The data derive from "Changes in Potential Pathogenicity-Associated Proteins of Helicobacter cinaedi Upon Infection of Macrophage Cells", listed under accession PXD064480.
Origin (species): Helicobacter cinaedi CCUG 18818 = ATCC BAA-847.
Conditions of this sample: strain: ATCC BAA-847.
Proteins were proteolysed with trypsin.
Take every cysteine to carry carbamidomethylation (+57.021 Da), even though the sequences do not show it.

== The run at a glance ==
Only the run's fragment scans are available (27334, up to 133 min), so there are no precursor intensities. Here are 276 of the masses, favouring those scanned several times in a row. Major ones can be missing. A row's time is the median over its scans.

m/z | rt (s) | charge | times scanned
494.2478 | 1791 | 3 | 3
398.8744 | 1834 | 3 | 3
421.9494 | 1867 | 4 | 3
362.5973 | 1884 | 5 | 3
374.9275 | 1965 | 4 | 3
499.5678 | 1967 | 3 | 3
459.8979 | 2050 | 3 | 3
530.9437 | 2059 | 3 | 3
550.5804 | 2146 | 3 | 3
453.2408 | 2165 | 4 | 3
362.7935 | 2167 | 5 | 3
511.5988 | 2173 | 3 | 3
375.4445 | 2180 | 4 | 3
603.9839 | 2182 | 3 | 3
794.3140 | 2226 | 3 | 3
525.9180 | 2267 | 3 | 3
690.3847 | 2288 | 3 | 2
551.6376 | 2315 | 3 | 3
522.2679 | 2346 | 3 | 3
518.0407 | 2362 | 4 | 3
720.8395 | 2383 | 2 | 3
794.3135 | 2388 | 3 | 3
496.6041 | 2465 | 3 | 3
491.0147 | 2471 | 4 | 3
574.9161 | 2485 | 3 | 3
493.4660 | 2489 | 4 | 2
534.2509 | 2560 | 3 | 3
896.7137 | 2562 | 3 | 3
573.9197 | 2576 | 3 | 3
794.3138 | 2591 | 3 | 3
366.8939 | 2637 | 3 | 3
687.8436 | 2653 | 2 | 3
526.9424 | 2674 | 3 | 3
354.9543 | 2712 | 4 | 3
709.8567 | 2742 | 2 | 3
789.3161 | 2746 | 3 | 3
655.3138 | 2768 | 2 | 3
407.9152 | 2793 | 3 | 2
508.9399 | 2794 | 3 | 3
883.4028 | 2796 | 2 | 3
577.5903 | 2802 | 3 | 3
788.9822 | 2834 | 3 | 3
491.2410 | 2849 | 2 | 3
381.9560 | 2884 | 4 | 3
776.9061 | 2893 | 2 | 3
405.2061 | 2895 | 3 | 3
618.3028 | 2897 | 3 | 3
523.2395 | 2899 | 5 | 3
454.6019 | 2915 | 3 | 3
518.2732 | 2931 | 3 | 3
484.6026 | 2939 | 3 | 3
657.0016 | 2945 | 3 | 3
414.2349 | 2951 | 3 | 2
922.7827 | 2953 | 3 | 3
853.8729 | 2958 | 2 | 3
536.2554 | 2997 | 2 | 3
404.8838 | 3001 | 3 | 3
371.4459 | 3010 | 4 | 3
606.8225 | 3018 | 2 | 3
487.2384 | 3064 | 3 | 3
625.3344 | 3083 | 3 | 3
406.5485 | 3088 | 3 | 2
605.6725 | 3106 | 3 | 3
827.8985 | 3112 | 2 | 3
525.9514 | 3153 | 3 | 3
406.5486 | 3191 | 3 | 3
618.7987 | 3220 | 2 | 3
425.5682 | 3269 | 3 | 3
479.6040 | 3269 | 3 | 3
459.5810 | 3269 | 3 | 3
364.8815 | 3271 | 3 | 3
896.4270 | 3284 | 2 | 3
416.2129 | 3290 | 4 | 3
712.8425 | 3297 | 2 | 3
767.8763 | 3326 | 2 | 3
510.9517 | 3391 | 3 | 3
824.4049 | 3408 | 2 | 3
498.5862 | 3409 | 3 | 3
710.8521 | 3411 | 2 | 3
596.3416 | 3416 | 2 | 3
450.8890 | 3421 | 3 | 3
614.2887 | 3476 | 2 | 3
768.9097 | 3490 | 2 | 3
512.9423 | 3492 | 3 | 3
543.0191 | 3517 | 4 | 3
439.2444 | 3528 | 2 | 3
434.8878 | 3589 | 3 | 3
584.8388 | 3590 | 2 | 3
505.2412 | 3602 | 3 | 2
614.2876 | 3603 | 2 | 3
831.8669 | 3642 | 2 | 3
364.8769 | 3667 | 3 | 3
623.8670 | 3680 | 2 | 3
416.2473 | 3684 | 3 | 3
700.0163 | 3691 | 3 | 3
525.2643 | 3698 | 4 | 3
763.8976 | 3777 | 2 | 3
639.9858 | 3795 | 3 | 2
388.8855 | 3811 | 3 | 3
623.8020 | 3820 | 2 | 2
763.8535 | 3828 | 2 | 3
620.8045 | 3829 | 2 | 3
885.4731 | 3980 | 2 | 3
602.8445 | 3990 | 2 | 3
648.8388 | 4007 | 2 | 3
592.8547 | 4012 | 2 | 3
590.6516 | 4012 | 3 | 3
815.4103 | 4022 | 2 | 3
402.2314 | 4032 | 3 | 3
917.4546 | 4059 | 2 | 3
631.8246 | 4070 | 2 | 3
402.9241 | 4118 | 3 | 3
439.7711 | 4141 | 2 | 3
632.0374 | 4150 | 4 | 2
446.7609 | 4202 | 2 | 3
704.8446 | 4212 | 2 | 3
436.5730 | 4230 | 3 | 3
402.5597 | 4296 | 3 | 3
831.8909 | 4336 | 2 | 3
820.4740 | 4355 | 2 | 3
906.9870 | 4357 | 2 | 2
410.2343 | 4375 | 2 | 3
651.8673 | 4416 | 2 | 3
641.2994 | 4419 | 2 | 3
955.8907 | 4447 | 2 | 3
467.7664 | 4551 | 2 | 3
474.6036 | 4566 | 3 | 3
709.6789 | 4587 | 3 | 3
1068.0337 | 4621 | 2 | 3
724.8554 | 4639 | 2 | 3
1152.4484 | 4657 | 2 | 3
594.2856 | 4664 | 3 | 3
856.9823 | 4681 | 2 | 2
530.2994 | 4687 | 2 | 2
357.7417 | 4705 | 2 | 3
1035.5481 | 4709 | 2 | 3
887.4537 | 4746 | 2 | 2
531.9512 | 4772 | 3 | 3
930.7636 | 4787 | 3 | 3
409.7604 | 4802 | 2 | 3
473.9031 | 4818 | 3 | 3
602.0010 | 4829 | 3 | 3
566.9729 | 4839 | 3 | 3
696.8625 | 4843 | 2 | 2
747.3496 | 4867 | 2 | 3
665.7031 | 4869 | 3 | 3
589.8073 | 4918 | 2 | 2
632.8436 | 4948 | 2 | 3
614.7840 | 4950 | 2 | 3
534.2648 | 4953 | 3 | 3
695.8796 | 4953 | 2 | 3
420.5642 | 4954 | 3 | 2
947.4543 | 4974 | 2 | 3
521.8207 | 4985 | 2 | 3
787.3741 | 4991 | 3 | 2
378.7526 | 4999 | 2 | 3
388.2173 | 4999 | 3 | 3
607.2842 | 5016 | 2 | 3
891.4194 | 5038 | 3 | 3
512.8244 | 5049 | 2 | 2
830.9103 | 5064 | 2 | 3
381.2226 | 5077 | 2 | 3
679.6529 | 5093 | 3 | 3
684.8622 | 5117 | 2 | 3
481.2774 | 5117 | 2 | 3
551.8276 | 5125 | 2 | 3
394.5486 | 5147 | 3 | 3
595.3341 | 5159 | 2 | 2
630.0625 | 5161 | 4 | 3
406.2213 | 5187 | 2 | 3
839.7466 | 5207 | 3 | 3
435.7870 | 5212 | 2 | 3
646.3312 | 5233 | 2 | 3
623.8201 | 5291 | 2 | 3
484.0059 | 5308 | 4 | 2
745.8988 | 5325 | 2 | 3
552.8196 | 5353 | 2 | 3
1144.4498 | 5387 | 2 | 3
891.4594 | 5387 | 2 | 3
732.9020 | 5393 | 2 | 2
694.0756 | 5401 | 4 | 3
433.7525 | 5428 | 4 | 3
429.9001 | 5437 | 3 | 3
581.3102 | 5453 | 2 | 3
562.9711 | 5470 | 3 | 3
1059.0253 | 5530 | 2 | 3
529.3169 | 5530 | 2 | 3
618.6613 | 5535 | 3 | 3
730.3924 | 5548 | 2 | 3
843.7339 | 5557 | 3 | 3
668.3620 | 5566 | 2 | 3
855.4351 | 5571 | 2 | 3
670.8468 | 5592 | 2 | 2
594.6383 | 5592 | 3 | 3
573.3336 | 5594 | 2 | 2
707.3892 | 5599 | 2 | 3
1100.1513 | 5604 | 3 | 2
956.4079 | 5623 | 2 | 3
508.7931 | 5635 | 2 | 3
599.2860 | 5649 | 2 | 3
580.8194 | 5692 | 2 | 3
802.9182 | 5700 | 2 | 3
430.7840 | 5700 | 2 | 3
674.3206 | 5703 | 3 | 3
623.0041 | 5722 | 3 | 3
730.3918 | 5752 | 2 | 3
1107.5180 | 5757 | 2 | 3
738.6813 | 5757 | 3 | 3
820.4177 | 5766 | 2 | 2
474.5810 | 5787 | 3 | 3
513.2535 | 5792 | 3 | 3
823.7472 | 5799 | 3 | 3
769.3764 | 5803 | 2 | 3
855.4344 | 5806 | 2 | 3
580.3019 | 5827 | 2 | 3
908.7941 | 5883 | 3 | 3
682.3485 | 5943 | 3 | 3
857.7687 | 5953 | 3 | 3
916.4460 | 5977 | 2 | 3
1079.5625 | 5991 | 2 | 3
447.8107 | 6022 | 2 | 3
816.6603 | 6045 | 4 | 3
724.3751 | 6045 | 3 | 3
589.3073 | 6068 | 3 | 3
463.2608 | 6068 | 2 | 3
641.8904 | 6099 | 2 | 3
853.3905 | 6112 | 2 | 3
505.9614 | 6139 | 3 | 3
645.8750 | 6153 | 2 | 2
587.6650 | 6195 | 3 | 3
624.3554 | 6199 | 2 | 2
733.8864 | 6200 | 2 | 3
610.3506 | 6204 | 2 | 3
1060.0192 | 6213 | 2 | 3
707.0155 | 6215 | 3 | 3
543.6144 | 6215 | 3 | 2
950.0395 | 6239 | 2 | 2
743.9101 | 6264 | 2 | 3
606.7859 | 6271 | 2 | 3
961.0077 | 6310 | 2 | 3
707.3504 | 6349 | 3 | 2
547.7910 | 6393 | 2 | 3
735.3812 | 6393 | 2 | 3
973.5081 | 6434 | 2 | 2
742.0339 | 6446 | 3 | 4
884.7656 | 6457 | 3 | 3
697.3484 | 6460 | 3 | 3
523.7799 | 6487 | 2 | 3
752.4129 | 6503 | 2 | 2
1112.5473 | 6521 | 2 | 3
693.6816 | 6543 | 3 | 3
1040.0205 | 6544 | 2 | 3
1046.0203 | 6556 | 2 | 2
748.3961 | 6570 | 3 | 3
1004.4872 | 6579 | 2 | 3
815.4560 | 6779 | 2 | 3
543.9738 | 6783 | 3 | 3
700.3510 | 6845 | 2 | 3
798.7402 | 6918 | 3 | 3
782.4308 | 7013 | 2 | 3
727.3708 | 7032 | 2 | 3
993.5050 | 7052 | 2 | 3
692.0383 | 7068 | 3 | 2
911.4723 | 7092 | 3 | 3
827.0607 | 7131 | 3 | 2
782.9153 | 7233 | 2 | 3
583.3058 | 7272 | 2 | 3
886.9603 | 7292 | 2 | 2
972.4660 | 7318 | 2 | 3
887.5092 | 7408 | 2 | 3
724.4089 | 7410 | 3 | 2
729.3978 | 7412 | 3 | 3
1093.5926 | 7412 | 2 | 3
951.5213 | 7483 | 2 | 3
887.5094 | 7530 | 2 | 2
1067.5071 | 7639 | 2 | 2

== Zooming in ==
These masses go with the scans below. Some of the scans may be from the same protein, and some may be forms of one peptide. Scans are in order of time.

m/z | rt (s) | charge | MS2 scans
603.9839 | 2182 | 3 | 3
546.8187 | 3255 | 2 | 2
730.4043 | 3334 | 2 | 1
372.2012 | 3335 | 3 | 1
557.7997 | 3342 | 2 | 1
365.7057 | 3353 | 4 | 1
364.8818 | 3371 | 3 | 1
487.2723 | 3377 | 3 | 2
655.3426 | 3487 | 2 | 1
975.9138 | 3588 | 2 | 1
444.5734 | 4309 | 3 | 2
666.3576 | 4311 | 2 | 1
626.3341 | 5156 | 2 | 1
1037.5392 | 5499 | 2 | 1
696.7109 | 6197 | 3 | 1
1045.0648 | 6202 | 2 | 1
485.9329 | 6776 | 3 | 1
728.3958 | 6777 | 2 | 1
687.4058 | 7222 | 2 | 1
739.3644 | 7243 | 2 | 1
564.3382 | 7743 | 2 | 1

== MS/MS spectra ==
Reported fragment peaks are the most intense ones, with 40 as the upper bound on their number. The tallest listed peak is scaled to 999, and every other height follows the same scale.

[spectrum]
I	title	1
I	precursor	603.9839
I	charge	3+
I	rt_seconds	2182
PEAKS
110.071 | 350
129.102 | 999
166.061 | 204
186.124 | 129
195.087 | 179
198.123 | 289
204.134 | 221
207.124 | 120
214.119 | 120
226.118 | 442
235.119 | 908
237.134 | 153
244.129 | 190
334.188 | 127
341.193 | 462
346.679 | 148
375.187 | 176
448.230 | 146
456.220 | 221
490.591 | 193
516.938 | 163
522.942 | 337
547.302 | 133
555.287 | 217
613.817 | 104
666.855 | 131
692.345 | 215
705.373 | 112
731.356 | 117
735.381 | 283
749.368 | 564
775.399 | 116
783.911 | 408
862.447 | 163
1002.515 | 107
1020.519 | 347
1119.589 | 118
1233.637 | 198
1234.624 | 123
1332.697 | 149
Annotated peaks: no ion series assigned
Interpretation: KPGQSPKPLMYSASYR [tentative]; else VILSNPKDNFSVDFSK [doubtful]

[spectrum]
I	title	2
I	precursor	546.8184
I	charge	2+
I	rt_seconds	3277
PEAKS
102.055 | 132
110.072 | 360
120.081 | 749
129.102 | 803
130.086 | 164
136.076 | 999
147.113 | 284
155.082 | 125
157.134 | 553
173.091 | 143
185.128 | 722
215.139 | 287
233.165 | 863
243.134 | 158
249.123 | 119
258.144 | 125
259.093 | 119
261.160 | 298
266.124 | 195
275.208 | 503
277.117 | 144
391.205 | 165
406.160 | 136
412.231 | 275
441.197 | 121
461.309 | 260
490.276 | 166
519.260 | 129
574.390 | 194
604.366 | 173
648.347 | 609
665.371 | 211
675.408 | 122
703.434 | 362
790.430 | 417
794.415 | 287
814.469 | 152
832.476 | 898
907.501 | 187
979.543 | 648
Annotated peaks: y1 = 147.11, y2 = 275.21, y4 = 461.31, y5 = 574.39, y6 = 703.43, y7 = 832.48, y8 = 979.54, y8^2 = 490.28, b2 = 261.16, y1-H2O = 129.10, y1-NH3 = 130.09, y7-H2O = 814.47, a2 = 233.17, internal-EI-CO = 215.14, internal-EI = 243.13, internal-FE-CO = 249.12, internal-EE = 259.09, internal-FE = 277.12, internal-FEE = 406.16, Imm-E = 102.06, Imm-F = 120.08
Interpretation: IFEEISVKK [confident]
Protein: ATP synthase subunit alpha (atpA, A0ABN0BD88)

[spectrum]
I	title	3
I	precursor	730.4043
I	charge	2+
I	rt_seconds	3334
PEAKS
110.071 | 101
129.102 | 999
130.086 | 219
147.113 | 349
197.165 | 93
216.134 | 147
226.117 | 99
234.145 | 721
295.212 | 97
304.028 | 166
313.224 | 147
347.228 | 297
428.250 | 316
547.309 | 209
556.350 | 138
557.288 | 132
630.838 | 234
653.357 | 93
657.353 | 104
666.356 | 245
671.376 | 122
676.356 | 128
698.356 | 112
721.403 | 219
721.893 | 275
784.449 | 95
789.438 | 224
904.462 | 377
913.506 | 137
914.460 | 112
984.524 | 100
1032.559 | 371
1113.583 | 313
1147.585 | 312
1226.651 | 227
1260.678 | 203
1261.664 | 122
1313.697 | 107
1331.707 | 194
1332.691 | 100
Annotated peaks: y1 = 147.11, y2 = 234.15, y3 = 347.23, y5 = 547.31, y6 = 676.36, y7 = 789.44, y8 = 904.46, y9 = 1032.56, y10 = 1147.59, y11 = 1260.68, y11^2 = 630.84, y12 = 1331.71, y12^2 = 666.36, b3 = 313.22, b4 = 428.25, b5 = 556.35, b6 = 671.38, b7 = 784.45, b8 = 913.51, b10 = 1113.58, b10^2 = 557.29, b11 = 1226.65, b12 = 1313.70, b12^2 = 657.35, y1-H2O = 129.10, y1-NH3 = 130.09, y2-H2O = 216.13, b3-H2O = 295.21, b6-H2O = 653.36, prec-H2O^2 = 721.40, prec-NH3^2 = 721.89
Interpretation: KALDKDIEAELSK [confident]
Protein: ATP synthase subunit alpha (atpA, A0ABN0BD88)

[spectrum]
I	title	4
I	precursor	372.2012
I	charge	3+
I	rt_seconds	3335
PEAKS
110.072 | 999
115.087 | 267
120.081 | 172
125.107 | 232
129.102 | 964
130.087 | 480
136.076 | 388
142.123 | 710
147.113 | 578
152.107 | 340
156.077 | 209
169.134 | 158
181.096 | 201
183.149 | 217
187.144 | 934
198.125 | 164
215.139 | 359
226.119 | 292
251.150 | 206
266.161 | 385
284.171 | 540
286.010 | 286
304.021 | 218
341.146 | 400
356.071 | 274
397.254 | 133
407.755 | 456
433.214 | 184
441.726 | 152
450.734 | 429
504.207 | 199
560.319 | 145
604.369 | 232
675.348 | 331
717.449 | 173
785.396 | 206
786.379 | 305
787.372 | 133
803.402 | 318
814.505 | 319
Annotated peaks: y1 = 147.11, y2 = 284.17, y3 = 397.25, y4 = 560.32, y5 = 675.35, y6 = 803.40, y7^2 = 450.73, b2 = 215.14, y1-H2O = 129.10, y1-NH3 = 130.09, y2-H2O = 266.16, y6-H2O = 785.40, y6-NH3 = 786.38, y7-H2O^2 = 441.73, a2 = 187.14, internal-PQ-CO = 198.13, internal-PQ = 226.12, internal-LH = 251.15, internal-PQD = 341.15, internal-PQDY = 504.21, Imm-H = 110.07, Imm-Y = 136.08
Interpretation: LTPQDYLHK [confident]
Protein: Tryptophan synthase alpha chain (trpA, A0AAI8MMD3)

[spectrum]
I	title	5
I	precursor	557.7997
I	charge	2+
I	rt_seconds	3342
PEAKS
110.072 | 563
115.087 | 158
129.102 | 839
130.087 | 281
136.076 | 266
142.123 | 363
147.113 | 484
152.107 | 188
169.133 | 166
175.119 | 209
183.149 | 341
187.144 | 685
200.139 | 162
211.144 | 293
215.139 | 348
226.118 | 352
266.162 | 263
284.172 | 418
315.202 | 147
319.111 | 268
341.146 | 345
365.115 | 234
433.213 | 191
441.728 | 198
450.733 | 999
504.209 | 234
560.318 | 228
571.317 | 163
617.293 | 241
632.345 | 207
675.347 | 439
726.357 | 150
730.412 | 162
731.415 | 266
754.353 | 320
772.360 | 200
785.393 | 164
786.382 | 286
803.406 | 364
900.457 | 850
Same neutral mass as scan 4, in a different charge state and at about the same time. Recurring here: scan 4's b2, y1, y2, y4, y5, y6 and y7^2.
Annotated peaks: y1 = 147.11, y2 = 284.17, y4 = 560.32, y5 = 675.35, y6 = 803.41, y7 = 900.46, y7^2 = 450.73, b2 = 215.14, y1-H2O = 129.10, y1-NH3 = 130.09, y2-H2O = 266.16, y6-H2O = 785.39, y6-NH3 = 786.38, y7-H2O^2 = 441.73, a2 = 187.14, internal-PQ = 226.12, internal-PQD = 341.15, internal-PQDY = 504.21, internal-PQDYL = 617.29, internal-PQDYLH = 754.35, Imm-H = 110.07, Imm-Y = 136.08
Interpretation: LTPQDYLHK [confident]
Protein: Tryptophan synthase alpha chain (trpA, A0AAI8MMD3)

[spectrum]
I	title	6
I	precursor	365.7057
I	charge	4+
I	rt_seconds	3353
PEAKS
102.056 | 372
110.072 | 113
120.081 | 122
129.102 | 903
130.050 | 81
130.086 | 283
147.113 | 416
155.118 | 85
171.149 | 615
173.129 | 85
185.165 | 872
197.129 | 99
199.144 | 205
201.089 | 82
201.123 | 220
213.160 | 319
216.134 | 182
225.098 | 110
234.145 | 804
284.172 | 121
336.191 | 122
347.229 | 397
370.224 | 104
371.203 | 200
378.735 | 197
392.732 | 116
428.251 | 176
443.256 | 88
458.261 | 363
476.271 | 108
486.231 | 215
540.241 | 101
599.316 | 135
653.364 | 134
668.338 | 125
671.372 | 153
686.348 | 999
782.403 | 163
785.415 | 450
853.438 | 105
Same neutral mass as scan 3, in a different charge state and at about the same time. Shared peaks include that scan's b4, b6, y1, y2 and y3.
Annotated peaks: y1 = 147.11, y2 = 234.15, y3 = 347.23, y4 = 476.27, b4 = 428.25, b6 = 671.37, b6^2 = 336.19, b7^2 = 392.73, y1-H2O = 129.10, y1-NH3 = 130.09, y2-H2O = 216.13, y4-H2O = 458.26, b6-H2O = 653.36, Imm-E = 102.06
Interpretation: KALDKDIEAELSK [confident]
Protein: ATP synthase subunit alpha (atpA, A0ABN0BD88)
Apparently also in the isolation window: VVLVSLDSHK/3 at m/z 366.22, with b2 = 199.14, y2 = 284.17, y3 = 371.20, y4 = 486.23, y5 = 599.32, y6 = 686.35, y7 = 785.42

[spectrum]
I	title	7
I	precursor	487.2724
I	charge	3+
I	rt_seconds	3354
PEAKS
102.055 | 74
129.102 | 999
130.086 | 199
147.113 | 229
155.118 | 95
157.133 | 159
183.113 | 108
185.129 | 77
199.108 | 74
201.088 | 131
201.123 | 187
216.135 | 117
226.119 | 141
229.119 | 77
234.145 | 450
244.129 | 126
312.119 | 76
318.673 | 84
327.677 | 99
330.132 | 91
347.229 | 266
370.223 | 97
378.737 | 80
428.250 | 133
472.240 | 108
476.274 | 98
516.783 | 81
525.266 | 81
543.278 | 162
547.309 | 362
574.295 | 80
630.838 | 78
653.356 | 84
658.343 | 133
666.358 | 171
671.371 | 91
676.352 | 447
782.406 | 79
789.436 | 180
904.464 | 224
Same neutral mass as scan 3, in a different charge state and at about the same time. The peaks in common include scan 3's y2, y3, y5, y6, y7, y8, y11^2 and y12^2.
Annotated peaks: y1 = 147.11, y2 = 234.15, y3 = 347.23, y4 = 476.27, y5 = 547.31, y6 = 676.35, y7 = 789.44, y8 = 904.46, y9^2 = 516.78, y10^2 = 574.30, y11^2 = 630.84, y12^2 = 666.36, b4 = 428.25, b6 = 671.37, y1-H2O = 129.10, y1-NH3 = 130.09, y2-H2O = 216.14, y6-H2O = 658.34, b2-NH3 = 183.11, b6-H2O = 653.36, b6-NH3^2 = 327.68, internal-AL-CO = 157.13, internal-AL = 185.13, internal-EA = 201.09, internal-LS = 201.12, internal-LD = 229.12, internal-DK = 244.13, internal-EAE-H2O = 312.12, internal-EAE = 330.13, internal-LDKD = 472.24, Imm-E = 102.06
Interpretation: KALDKDIEAELSK [confident]
Protein: ATP synthase subunit alpha (atpA, A0ABN0BD88)

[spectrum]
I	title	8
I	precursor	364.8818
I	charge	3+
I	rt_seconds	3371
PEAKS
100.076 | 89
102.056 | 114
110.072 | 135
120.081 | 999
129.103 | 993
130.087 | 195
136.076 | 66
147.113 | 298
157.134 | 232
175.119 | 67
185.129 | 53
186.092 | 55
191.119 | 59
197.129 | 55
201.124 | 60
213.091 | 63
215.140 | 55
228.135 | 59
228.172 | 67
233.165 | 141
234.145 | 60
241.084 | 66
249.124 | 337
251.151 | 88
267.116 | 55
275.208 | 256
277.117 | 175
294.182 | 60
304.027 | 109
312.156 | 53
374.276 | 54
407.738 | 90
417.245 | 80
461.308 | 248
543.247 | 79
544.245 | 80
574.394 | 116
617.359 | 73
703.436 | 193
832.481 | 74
Same neutral mass as scan 2, at another charge, but 2 min later. The peaks in common include that scan's y1, y2, y4, y5, y6 and y7.
Annotated peaks: y1 = 147.11, y2 = 275.21, y3 = 374.28, y4 = 461.31, y5 = 574.39, y6 = 703.44, y7 = 832.48, y1-H2O = 129.10, y1-NH3 = 130.09, y7-H2O^2 = 407.74, a2 = 233.17, internal-IS = 201.12, internal-VK = 228.17, internal-FE-CO = 249.12, internal-FE = 277.12, Imm-E = 102.06, Imm-F = 120.08
Interpretation: IFEEISVKK [confident]
Protein: ATP synthase subunit alpha (atpA, A0ABN0BD88)

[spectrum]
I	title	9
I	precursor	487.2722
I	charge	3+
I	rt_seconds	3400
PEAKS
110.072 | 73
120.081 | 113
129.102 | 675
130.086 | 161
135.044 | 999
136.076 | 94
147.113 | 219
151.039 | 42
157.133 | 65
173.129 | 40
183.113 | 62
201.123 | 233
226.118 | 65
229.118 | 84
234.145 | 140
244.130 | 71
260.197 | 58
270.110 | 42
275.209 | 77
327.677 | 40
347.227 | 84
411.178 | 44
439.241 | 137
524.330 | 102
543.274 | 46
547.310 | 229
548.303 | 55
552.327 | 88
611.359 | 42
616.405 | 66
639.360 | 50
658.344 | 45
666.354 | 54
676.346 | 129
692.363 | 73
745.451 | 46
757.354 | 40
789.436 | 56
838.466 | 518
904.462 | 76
Same precursor as scan 7. The peaks in common include scan 7's y1, y2, y3, y5, y6, y7, y8 and y12^2.
Annotated peaks: y1 = 147.11, y2 = 234.15, y3 = 347.23, y5 = 547.31, y6 = 676.35, y7 = 789.44, y8 = 904.46, y12^2 = 666.35, y1-H2O = 129.10, y1-NH3 = 130.09, y6-H2O = 658.34, b2-NH3 = 183.11, b6-NH3^2 = 327.68
Interpretation: KALDKDIEAELSK [confident]
Protein: ATP synthase subunit alpha (atpA, A0ABN0BD88)

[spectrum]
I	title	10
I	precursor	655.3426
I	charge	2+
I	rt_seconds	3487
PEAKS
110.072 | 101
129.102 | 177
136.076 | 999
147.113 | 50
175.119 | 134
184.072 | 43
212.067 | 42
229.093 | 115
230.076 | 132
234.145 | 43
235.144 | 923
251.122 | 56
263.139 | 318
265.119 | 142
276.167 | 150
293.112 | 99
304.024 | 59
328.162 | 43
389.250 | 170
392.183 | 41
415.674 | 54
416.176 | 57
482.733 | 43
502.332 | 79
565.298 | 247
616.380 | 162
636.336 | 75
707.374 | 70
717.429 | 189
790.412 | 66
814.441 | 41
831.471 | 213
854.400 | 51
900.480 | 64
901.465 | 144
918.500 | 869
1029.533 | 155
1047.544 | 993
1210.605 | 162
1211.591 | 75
Annotated peaks: y1 = 175.12, y2 = 276.17, y3 = 389.25, y4 = 502.33, y5 = 616.38, y6 = 717.43, y7 = 831.47, y8 = 918.50, y9 = 1047.54, y10 = 1210.61, b2 = 263.14, b3 = 392.18, y7-NH3 = 814.44, y8-NH3 = 901.47, y9-H2O = 1029.53, a2 = 235.14, internal-YE-CO = 265.12, internal-YE = 293.11, Imm-Y = 136.08
Interpretation: VYESNTNILTR [confident]
Protein: Uncharacterized protein (HCCG_02207, A0ABN0BEU9)

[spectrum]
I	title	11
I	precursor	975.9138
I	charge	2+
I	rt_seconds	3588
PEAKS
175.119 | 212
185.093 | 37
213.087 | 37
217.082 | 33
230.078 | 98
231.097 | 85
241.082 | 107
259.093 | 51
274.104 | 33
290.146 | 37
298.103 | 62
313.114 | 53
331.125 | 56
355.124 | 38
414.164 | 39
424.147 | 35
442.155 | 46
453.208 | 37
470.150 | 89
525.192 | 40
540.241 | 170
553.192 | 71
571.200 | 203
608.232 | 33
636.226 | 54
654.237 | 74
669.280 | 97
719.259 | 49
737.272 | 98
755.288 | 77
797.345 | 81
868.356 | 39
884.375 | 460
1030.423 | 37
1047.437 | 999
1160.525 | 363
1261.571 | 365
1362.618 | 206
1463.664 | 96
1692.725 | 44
Annotated peaks: y1 = 175.12, y2 = 290.15, y3 = 453.21, y4 = 540.24, y5 = 669.28, y6 = 797.35, y7 = 884.38, y8 = 1047.44, y9 = 1160.53, y10 = 1261.57, y11 = 1362.62, y12 = 1463.66, y15 = 1692.73, b2 = 259.09, b2-H2O = 241.08, b3-H2O = 298.10, b4-H2O = 355.12, b5-H2O = 470.15, b6-H2O = 571.20, a2 = 231.10, internal-DT = 217.08, internal-GGD = 230.08, internal-GDT = 274.10, internal-GGDT = 331.13
Interpretation: EEGGDTTTIYSQESYDR [confident]
Protein: Uncharacterized protein (HCCG_02207, A0ABN0BEU9)

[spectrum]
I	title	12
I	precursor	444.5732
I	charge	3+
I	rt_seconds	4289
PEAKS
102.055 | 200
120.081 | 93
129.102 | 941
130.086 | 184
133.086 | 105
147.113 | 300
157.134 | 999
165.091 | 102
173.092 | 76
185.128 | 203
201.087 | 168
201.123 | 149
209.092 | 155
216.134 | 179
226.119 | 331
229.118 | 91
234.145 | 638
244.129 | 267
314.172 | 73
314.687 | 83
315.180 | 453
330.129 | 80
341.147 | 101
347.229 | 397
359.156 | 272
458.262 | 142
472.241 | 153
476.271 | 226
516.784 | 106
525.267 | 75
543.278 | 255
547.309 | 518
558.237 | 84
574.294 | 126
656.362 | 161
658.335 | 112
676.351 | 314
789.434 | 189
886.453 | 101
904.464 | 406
Against scan 6, the neutral mass is about 128.10 Da lighter. The peaks in common include scan 6's y1, y2, y3 and y4. Shifted by that mass: scan 6's b6 to 543.28 (b5 here).
Annotated peaks: y1 = 147.11, y2 = 234.15, y3 = 347.23, y4 = 476.27, y5 = 547.31, y6 = 676.35, y7 = 789.43, y8 = 904.46, y9^2 = 516.78, y10^2 = 574.29, b2 = 185.13, b5 = 543.28, b6 = 656.36, y1-H2O = 129.10, y1-NH3 = 130.09, y2-H2O = 216.13, y4-H2O = 458.26, y6-H2O = 658.34, y8-H2O = 886.45, b5-H2O = 525.27, a2 = 157.13, internal-EA-CO = 173.09, internal-EA = 201.09, internal-LS = 201.12, internal-LD = 229.12, internal-DK = 244.13, internal-IEA = 314.17, internal-EAE = 330.13, internal-DKD = 359.16, internal-LDKD = 472.24, Imm-E = 102.06
Interpretation: ALDKDIEAELSK [confident]
Protein: ATP synthase subunit alpha (atpA, A0ABN0BD88)

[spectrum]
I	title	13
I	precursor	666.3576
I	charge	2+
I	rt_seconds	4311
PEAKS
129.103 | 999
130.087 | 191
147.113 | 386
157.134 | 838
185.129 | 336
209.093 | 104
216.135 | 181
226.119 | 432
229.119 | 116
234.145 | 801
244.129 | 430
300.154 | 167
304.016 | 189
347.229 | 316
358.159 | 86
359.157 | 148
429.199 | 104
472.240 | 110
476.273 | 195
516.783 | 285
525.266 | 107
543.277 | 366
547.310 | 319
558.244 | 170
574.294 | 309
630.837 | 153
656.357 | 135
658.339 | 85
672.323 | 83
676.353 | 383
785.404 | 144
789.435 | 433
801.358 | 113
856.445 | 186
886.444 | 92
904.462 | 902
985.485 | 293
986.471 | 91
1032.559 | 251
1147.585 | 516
The same neutral mass as scan 12, in a different charge state and at about the same time. The peaks in common include scan 12's y3, y4, y5, y6, y7, y8, y9^2 and y10^2.
Annotated peaks: y1 = 147.11, y2 = 234.15, y3 = 347.23, y4 = 476.27, y5 = 547.31, y6 = 676.35, y7 = 789.44, y8 = 904.46, y9 = 1032.56, y9^2 = 516.78, y10 = 1147.59, y10^2 = 574.29, y11^2 = 630.84, b2 = 185.13, b3 = 300.15, b5 = 543.28, b6 = 656.36, b7 = 785.40, b8 = 856.45, b9 = 985.49, y1-H2O = 129.10, y1-NH3 = 130.09, y2-H2O = 216.14, y6-H2O = 658.34, y8-H2O = 886.44, b5-H2O = 525.27, a2 = 157.13, internal-LD = 229.12, internal-DK = 244.13, internal-DIE = 358.16, internal-DKD = 359.16, internal-DIEA = 429.20, internal-LDKD = 472.24
Interpretation: ALDKDIEAELSK [confident]
Protein: ATP synthase subunit alpha (atpA, A0ABN0BD88)

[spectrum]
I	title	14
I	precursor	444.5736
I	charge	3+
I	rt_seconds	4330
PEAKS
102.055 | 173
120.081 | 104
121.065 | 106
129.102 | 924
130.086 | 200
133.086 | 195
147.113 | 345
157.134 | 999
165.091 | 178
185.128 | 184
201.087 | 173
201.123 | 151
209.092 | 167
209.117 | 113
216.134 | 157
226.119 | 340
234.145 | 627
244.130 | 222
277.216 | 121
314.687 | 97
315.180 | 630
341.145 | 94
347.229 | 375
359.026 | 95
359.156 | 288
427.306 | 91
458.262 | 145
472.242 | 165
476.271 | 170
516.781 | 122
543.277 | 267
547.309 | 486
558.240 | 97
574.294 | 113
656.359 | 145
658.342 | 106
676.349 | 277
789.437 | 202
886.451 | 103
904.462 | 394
The same precursor as scan 12. Recurring here: that scan's y3, y4, y5, y6, y7, y8, y9^2 and y10^2.
Annotated peaks: y1 = 147.11, y2 = 234.15, y3 = 347.23, y4 = 476.27, y5 = 547.31, y6 = 676.35, y7 = 789.44, y8 = 904.46, y9^2 = 516.78, y10^2 = 574.29, b2 = 185.13, b5 = 543.28, b6 = 656.36, y1-H2O = 129.10, y1-NH3 = 130.09, y2-H2O = 216.13, y4-H2O = 458.26, y6-H2O = 658.34, y8-H2O = 886.45, a2 = 157.13, internal-EA = 201.09, internal-LS = 201.12, internal-DK = 244.13, internal-DKD = 359.16, internal-LDKD = 472.24, Imm-E = 102.06
Interpretation: ALDKDIEAELSK [confident]
Protein: ATP synthase subunit alpha (atpA, A0ABN0BD88)

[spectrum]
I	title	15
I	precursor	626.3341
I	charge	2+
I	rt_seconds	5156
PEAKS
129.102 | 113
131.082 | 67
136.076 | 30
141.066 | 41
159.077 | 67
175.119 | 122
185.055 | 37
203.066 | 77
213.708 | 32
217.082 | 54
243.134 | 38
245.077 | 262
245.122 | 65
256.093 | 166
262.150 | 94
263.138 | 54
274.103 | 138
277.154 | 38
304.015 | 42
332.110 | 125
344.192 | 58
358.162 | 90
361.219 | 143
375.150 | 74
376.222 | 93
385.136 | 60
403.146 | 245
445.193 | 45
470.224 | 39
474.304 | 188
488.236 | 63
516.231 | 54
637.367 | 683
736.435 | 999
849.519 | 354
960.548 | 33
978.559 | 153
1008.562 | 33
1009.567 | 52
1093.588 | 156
Annotated peaks: y1 = 175.12, y2 = 262.15, y3 = 361.22, y4 = 474.30, y5 = 637.37, y6 = 736.44, y7 = 849.52, y8 = 978.56, y9 = 1093.59, b2 = 159.08, b3 = 274.10, b4 = 403.15, b5 = 516.23, y2-NH3 = 245.12, y3-NH3 = 344.19, y8-H2O = 960.55, b2-H2O = 141.07, b3-H2O = 256.09, b4-H2O = 385.14, a2 = 131.08, a4 = 375.15, a5 = 488.24, internal-SD-H2O = 185.06, internal-SD = 203.07, internal-DE-CO = 217.08, internal-EI = 243.13, internal-DE = 245.08, internal-VY = 263.14, internal-YI = 277.15, internal-SDE = 332.11, internal-DEI = 358.16, internal-IVY = 376.22, internal-SDEI = 445.19, Imm-Y = 136.08
Interpretation: ASDEIVYIVSR [confident]
Protein: Tryptophan synthase alpha chain (trpA, A0AAI8MMD3)

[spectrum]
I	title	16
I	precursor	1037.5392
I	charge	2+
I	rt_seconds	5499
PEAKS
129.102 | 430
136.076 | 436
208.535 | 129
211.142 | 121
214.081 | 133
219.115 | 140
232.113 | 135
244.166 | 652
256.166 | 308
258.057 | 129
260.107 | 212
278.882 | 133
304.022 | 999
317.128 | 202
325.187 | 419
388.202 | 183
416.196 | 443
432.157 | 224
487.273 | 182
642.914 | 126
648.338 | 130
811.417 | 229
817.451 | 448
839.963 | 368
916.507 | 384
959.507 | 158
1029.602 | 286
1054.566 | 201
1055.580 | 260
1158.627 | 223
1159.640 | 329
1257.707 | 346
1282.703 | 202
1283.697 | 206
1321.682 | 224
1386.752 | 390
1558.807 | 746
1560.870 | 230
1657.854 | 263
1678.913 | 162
Annotated peaks: no ion series assigned
Interpretation: unassigned

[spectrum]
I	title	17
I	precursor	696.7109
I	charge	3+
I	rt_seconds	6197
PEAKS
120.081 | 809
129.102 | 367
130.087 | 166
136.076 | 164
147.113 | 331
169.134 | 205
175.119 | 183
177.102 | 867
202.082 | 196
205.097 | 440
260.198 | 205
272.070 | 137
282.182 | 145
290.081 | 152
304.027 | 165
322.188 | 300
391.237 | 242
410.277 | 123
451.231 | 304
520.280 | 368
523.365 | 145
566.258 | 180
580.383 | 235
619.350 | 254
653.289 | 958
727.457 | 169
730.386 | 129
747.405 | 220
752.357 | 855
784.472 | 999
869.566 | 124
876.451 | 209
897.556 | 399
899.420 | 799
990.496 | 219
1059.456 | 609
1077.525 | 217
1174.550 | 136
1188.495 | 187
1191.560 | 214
Annotated peaks: y1 = 147.11, y2 = 260.20, y3 = 391.24, y4 = 520.28, y5 = 619.35, y6 = 747.41, y7 = 876.45, y8 = 990.50, y9 = 1077.53, y10 = 1191.56, b4 = 410.28, b5 = 523.37, b6 = 580.38, b7 = 727.46, b8 = 784.47, b9 = 897.56, y1-H2O = 129.10, y1-NH3 = 130.09, y6-NH3 = 730.39, y10-NH3 = 1174.55, b6-NH3^2 = 282.18, a9 = 869.57, internal-GF-CO = 177.10, internal-NS = 202.08, internal-GF = 205.10, Imm-F = 120.08
Interpretation: KPLALGFGINSNEQVEMLK [confident]
Protein: Tryptophan synthase alpha chain (trpA, A0AAI8MMD3)

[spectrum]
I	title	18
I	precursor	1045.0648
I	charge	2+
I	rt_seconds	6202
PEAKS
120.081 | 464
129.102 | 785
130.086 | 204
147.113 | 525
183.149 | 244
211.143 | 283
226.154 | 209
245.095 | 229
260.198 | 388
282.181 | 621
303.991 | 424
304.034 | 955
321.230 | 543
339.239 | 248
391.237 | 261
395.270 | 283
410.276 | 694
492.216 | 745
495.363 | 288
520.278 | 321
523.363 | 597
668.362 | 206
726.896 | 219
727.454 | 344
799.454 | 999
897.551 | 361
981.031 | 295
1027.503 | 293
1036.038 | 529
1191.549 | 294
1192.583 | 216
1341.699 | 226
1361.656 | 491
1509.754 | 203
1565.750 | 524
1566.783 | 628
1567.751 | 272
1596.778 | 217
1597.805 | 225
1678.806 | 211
Annotated peaks: y1 = 147.11, y2 = 260.20, y3 = 391.24, y4 = 520.28, y10 = 1191.55, y12 = 1361.66, y14 = 1565.75, b2 = 226.15, b3 = 339.24, b4 = 410.28, b5 = 523.36, b7 = 727.45, b9 = 897.55, b13 = 1341.70, y1-H2O = 129.10, y1-NH3 = 130.09, b3-H2O = 321.23, a5 = 495.36, prec-NH3^2 = 1036.04, internal-PL-CO = 183.15, internal-PL = 211.14, internal-PLA = 282.18, Imm-F = 120.08
Interpretation: KPLALGFGINSNEQVEMLK picked at isotope +1 [confident]
Protein: Tryptophan synthase alpha chain (trpA, A0AAI8MMD3)

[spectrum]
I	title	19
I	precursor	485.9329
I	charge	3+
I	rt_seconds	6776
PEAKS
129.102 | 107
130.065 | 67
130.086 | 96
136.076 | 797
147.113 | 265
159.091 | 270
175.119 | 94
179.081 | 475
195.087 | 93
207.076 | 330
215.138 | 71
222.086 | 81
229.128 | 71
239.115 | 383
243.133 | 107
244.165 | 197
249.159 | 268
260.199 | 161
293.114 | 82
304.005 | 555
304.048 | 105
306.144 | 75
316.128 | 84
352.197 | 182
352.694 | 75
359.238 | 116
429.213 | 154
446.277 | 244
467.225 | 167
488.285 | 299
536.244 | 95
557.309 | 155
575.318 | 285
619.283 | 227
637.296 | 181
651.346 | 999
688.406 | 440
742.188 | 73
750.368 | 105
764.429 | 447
Annotated peaks: y1 = 147.11, y2 = 260.20, y3 = 446.28, y4 = 575.32, y5 = 688.41, b2 = 239.12, b3 = 352.20, b4 = 467.23, y1-H2O = 129.10, y1-NH3 = 130.09, y4-H2O = 557.31, b5-H2O = 536.24, b6-H2O = 637.30, internal-LEW = 429.21, Imm-W = 159.09
Interpretation: THIDSTLLEWLK [confident]
Protein: Tryptophan synthase alpha chain (trpA, A0AAI8MMD3)

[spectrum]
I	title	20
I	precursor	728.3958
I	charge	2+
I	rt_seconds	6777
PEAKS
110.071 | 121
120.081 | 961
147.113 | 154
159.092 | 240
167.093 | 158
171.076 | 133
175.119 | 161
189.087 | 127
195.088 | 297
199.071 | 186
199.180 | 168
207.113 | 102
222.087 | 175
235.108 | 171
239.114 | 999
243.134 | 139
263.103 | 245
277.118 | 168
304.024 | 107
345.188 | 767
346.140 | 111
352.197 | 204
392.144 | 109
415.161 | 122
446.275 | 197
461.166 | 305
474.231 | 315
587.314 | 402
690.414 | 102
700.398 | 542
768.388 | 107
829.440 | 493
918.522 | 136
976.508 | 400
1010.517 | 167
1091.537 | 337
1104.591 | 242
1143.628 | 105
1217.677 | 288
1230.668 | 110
The same neutral mass as scan 19, in a different charge state and at about the same time. Recurring here: that scan's b2, b3, y1 and y3.
Annotated peaks: y1 = 147.11, y3 = 446.28, y9 = 1104.59, y10 = 1217.68, b2 = 239.11, b3 = 352.20, b7 = 768.39, b9 = 1010.52, Imm-H = 110.07, Imm-W = 159.09
Interpretation: THIDSTLLEWLK [fairly confident]
Protein: Tryptophan synthase alpha chain (trpA, A0AAI8MMD3)

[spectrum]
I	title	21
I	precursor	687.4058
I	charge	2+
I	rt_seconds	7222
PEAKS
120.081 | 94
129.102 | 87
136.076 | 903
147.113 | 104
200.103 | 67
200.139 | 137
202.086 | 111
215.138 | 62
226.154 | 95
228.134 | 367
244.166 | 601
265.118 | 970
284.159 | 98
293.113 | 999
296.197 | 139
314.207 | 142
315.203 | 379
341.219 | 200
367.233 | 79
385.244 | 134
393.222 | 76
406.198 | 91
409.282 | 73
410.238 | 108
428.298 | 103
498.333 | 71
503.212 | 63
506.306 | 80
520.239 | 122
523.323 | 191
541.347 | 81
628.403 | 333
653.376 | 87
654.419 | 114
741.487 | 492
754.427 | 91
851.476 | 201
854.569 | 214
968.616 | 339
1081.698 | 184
Annotated peaks: y1 = 147.11, y2 = 244.17, y3 = 315.20, y6 = 628.40, y7 = 741.49, y8 = 854.57, y9 = 968.62, y10 = 1081.70, y10^2 = 541.35, b2 = 293.11, b3 = 406.20, b4 = 520.24, y1-H2O = 129.10, y2-H2O = 226.15, b4-NH3 = 503.21, a2 = 265.12, internal-IN-CO = 200.14, internal-IN = 228.13, internal-IIS-H2O = 296.20, internal-IIS = 314.21, internal-INI = 341.22, internal-SLIA = 385.24, Imm-Y = 136.08
Interpretation: YEINIISLIAPK [confident]
Protein: Tryptophan synthase alpha chain (trpA, A0AAI8MMD3)
Apparently also in the isolation window: STLFVAQMSDEPTFLAFR/3 at m/z 687.34, with y3 = 393.22, y4 = 506.31, y5 = 653.38, y6 = 754.43, y7 = 851.48

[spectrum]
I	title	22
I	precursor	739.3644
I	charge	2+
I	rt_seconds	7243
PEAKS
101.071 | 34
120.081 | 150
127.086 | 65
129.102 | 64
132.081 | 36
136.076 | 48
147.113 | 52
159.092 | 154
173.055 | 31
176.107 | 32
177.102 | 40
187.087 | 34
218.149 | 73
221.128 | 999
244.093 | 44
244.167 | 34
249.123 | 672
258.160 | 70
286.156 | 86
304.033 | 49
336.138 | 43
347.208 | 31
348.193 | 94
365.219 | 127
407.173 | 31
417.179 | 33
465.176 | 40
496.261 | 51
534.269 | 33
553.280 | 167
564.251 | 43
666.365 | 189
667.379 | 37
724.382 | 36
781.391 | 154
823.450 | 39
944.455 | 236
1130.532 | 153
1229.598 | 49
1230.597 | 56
Annotated peaks: y1 = 147.11, y2 = 218.15, y3 = 365.22, y4 = 496.26, y5 = 553.28, y6 = 666.37, y7 = 781.39, y8 = 944.46, y9 = 1130.53, y10 = 1229.60, b2 = 249.12, b3 = 348.19, b4 = 534.27, y1-H2O = 129.10, y3-H2O = 347.21, a2 = 221.13, internal-VW-CO = 258.16, internal-VW = 286.16, internal-GMF = 336.14, internal-GMFA = 407.17, internal-DIGM = 417.18, internal-WYD = 465.18, Imm-F = 120.08, Imm-Y = 136.08, Imm-W = 159.09, y10 iso1 = 1230.60
Interpretation: TFVWYDIGMFAK [confident]
Protein: Uncharacterized protein (HCCG_02207, A0ABN0BEU9)

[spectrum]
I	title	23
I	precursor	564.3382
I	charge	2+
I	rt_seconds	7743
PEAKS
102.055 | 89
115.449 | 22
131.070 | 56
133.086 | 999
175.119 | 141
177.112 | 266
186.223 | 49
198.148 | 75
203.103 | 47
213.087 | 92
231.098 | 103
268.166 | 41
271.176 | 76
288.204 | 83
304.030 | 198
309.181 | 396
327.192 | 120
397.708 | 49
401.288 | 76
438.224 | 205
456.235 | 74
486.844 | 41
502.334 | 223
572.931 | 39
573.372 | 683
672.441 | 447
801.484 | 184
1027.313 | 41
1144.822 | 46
Annotated peaks: y1 = 175.12, y2 = 288.20, y3 = 401.29, y2-NH3 = 271.18, a1 = 102.06, a2 = 231.10
Interpretation: [+42.0106]-SEILEILLR [tentative]
Protein: Fic family protein (HCBAA847_1607, A0AAI8MJV0), if the peptide is right

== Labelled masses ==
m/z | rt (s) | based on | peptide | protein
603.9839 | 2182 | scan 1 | KPGQSPKPLMYSASYR (uncertain) | -
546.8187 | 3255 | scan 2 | IFEEISVKK | atpA
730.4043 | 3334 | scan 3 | KALDKDIEAELSK | atpA
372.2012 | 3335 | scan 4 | LTPQDYLHK | trpA
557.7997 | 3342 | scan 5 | LTPQDYLHK | trpA
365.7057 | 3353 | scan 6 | KALDKDIEAELSK | atpA
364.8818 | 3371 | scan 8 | IFEEISVKK | atpA
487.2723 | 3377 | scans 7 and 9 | KALDKDIEAELSK | atpA
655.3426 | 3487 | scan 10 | VYESNTNILTR | Uncharacterized protein (A0ABN0BEU9)
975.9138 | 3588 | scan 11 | EEGGDTTTIYSQESYDR | Uncharacterized protein (A0ABN0BEU9)
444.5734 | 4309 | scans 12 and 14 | ALDKDIEAELSK | atpA
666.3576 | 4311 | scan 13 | ALDKDIEAELSK | atpA
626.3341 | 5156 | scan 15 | ASDEIVYIVSR | trpA
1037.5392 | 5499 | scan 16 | unknown | -
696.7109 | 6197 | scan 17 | KPLALGFGINSNEQVEMLK | trpA
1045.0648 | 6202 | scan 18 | KPLALGFGINSNEQVEMLK picked at isotope +1 | trpA
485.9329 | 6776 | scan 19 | THIDSTLLEWLK | trpA
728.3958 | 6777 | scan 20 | THIDSTLLEWLK | trpA
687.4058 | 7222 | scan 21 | YEINIISLIAPK | trpA
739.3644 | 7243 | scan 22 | TFVWYDIGMFAK | Uncharacterized protein (A0ABN0BEU9)
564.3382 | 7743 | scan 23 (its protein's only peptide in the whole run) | [+42.0106]-SEILEILLR (uncertain) | Fic family protein (A0AAI8MJV0), if the peptide is right (rests on one peptide)

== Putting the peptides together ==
- Scans 2, 3, 6, 7, 8, 9, 12, 13 and 14: 3 peptides of ATP synthase subunit alpha (atpA, A0ABN0BD88). These scans cover residues 473-493 of its 504 residues.
- Scans 4, 5, 15, 17, 18, 19, 20 and 21: 5 peptides of Tryptophan synthase alpha chain (trpA, A0AAI8MMD3). These scans cover residues 143-154, 166-176, 184-195, 203-221 and 246-254 of its 265 residues.
- Scans 10, 11 and 22: 3 peptides of Uncharacterized protein (HCCG_02207, A0ABN0BEU9). These scans cover residues 105-121, 150-160 and 164-175 of its 202 residues.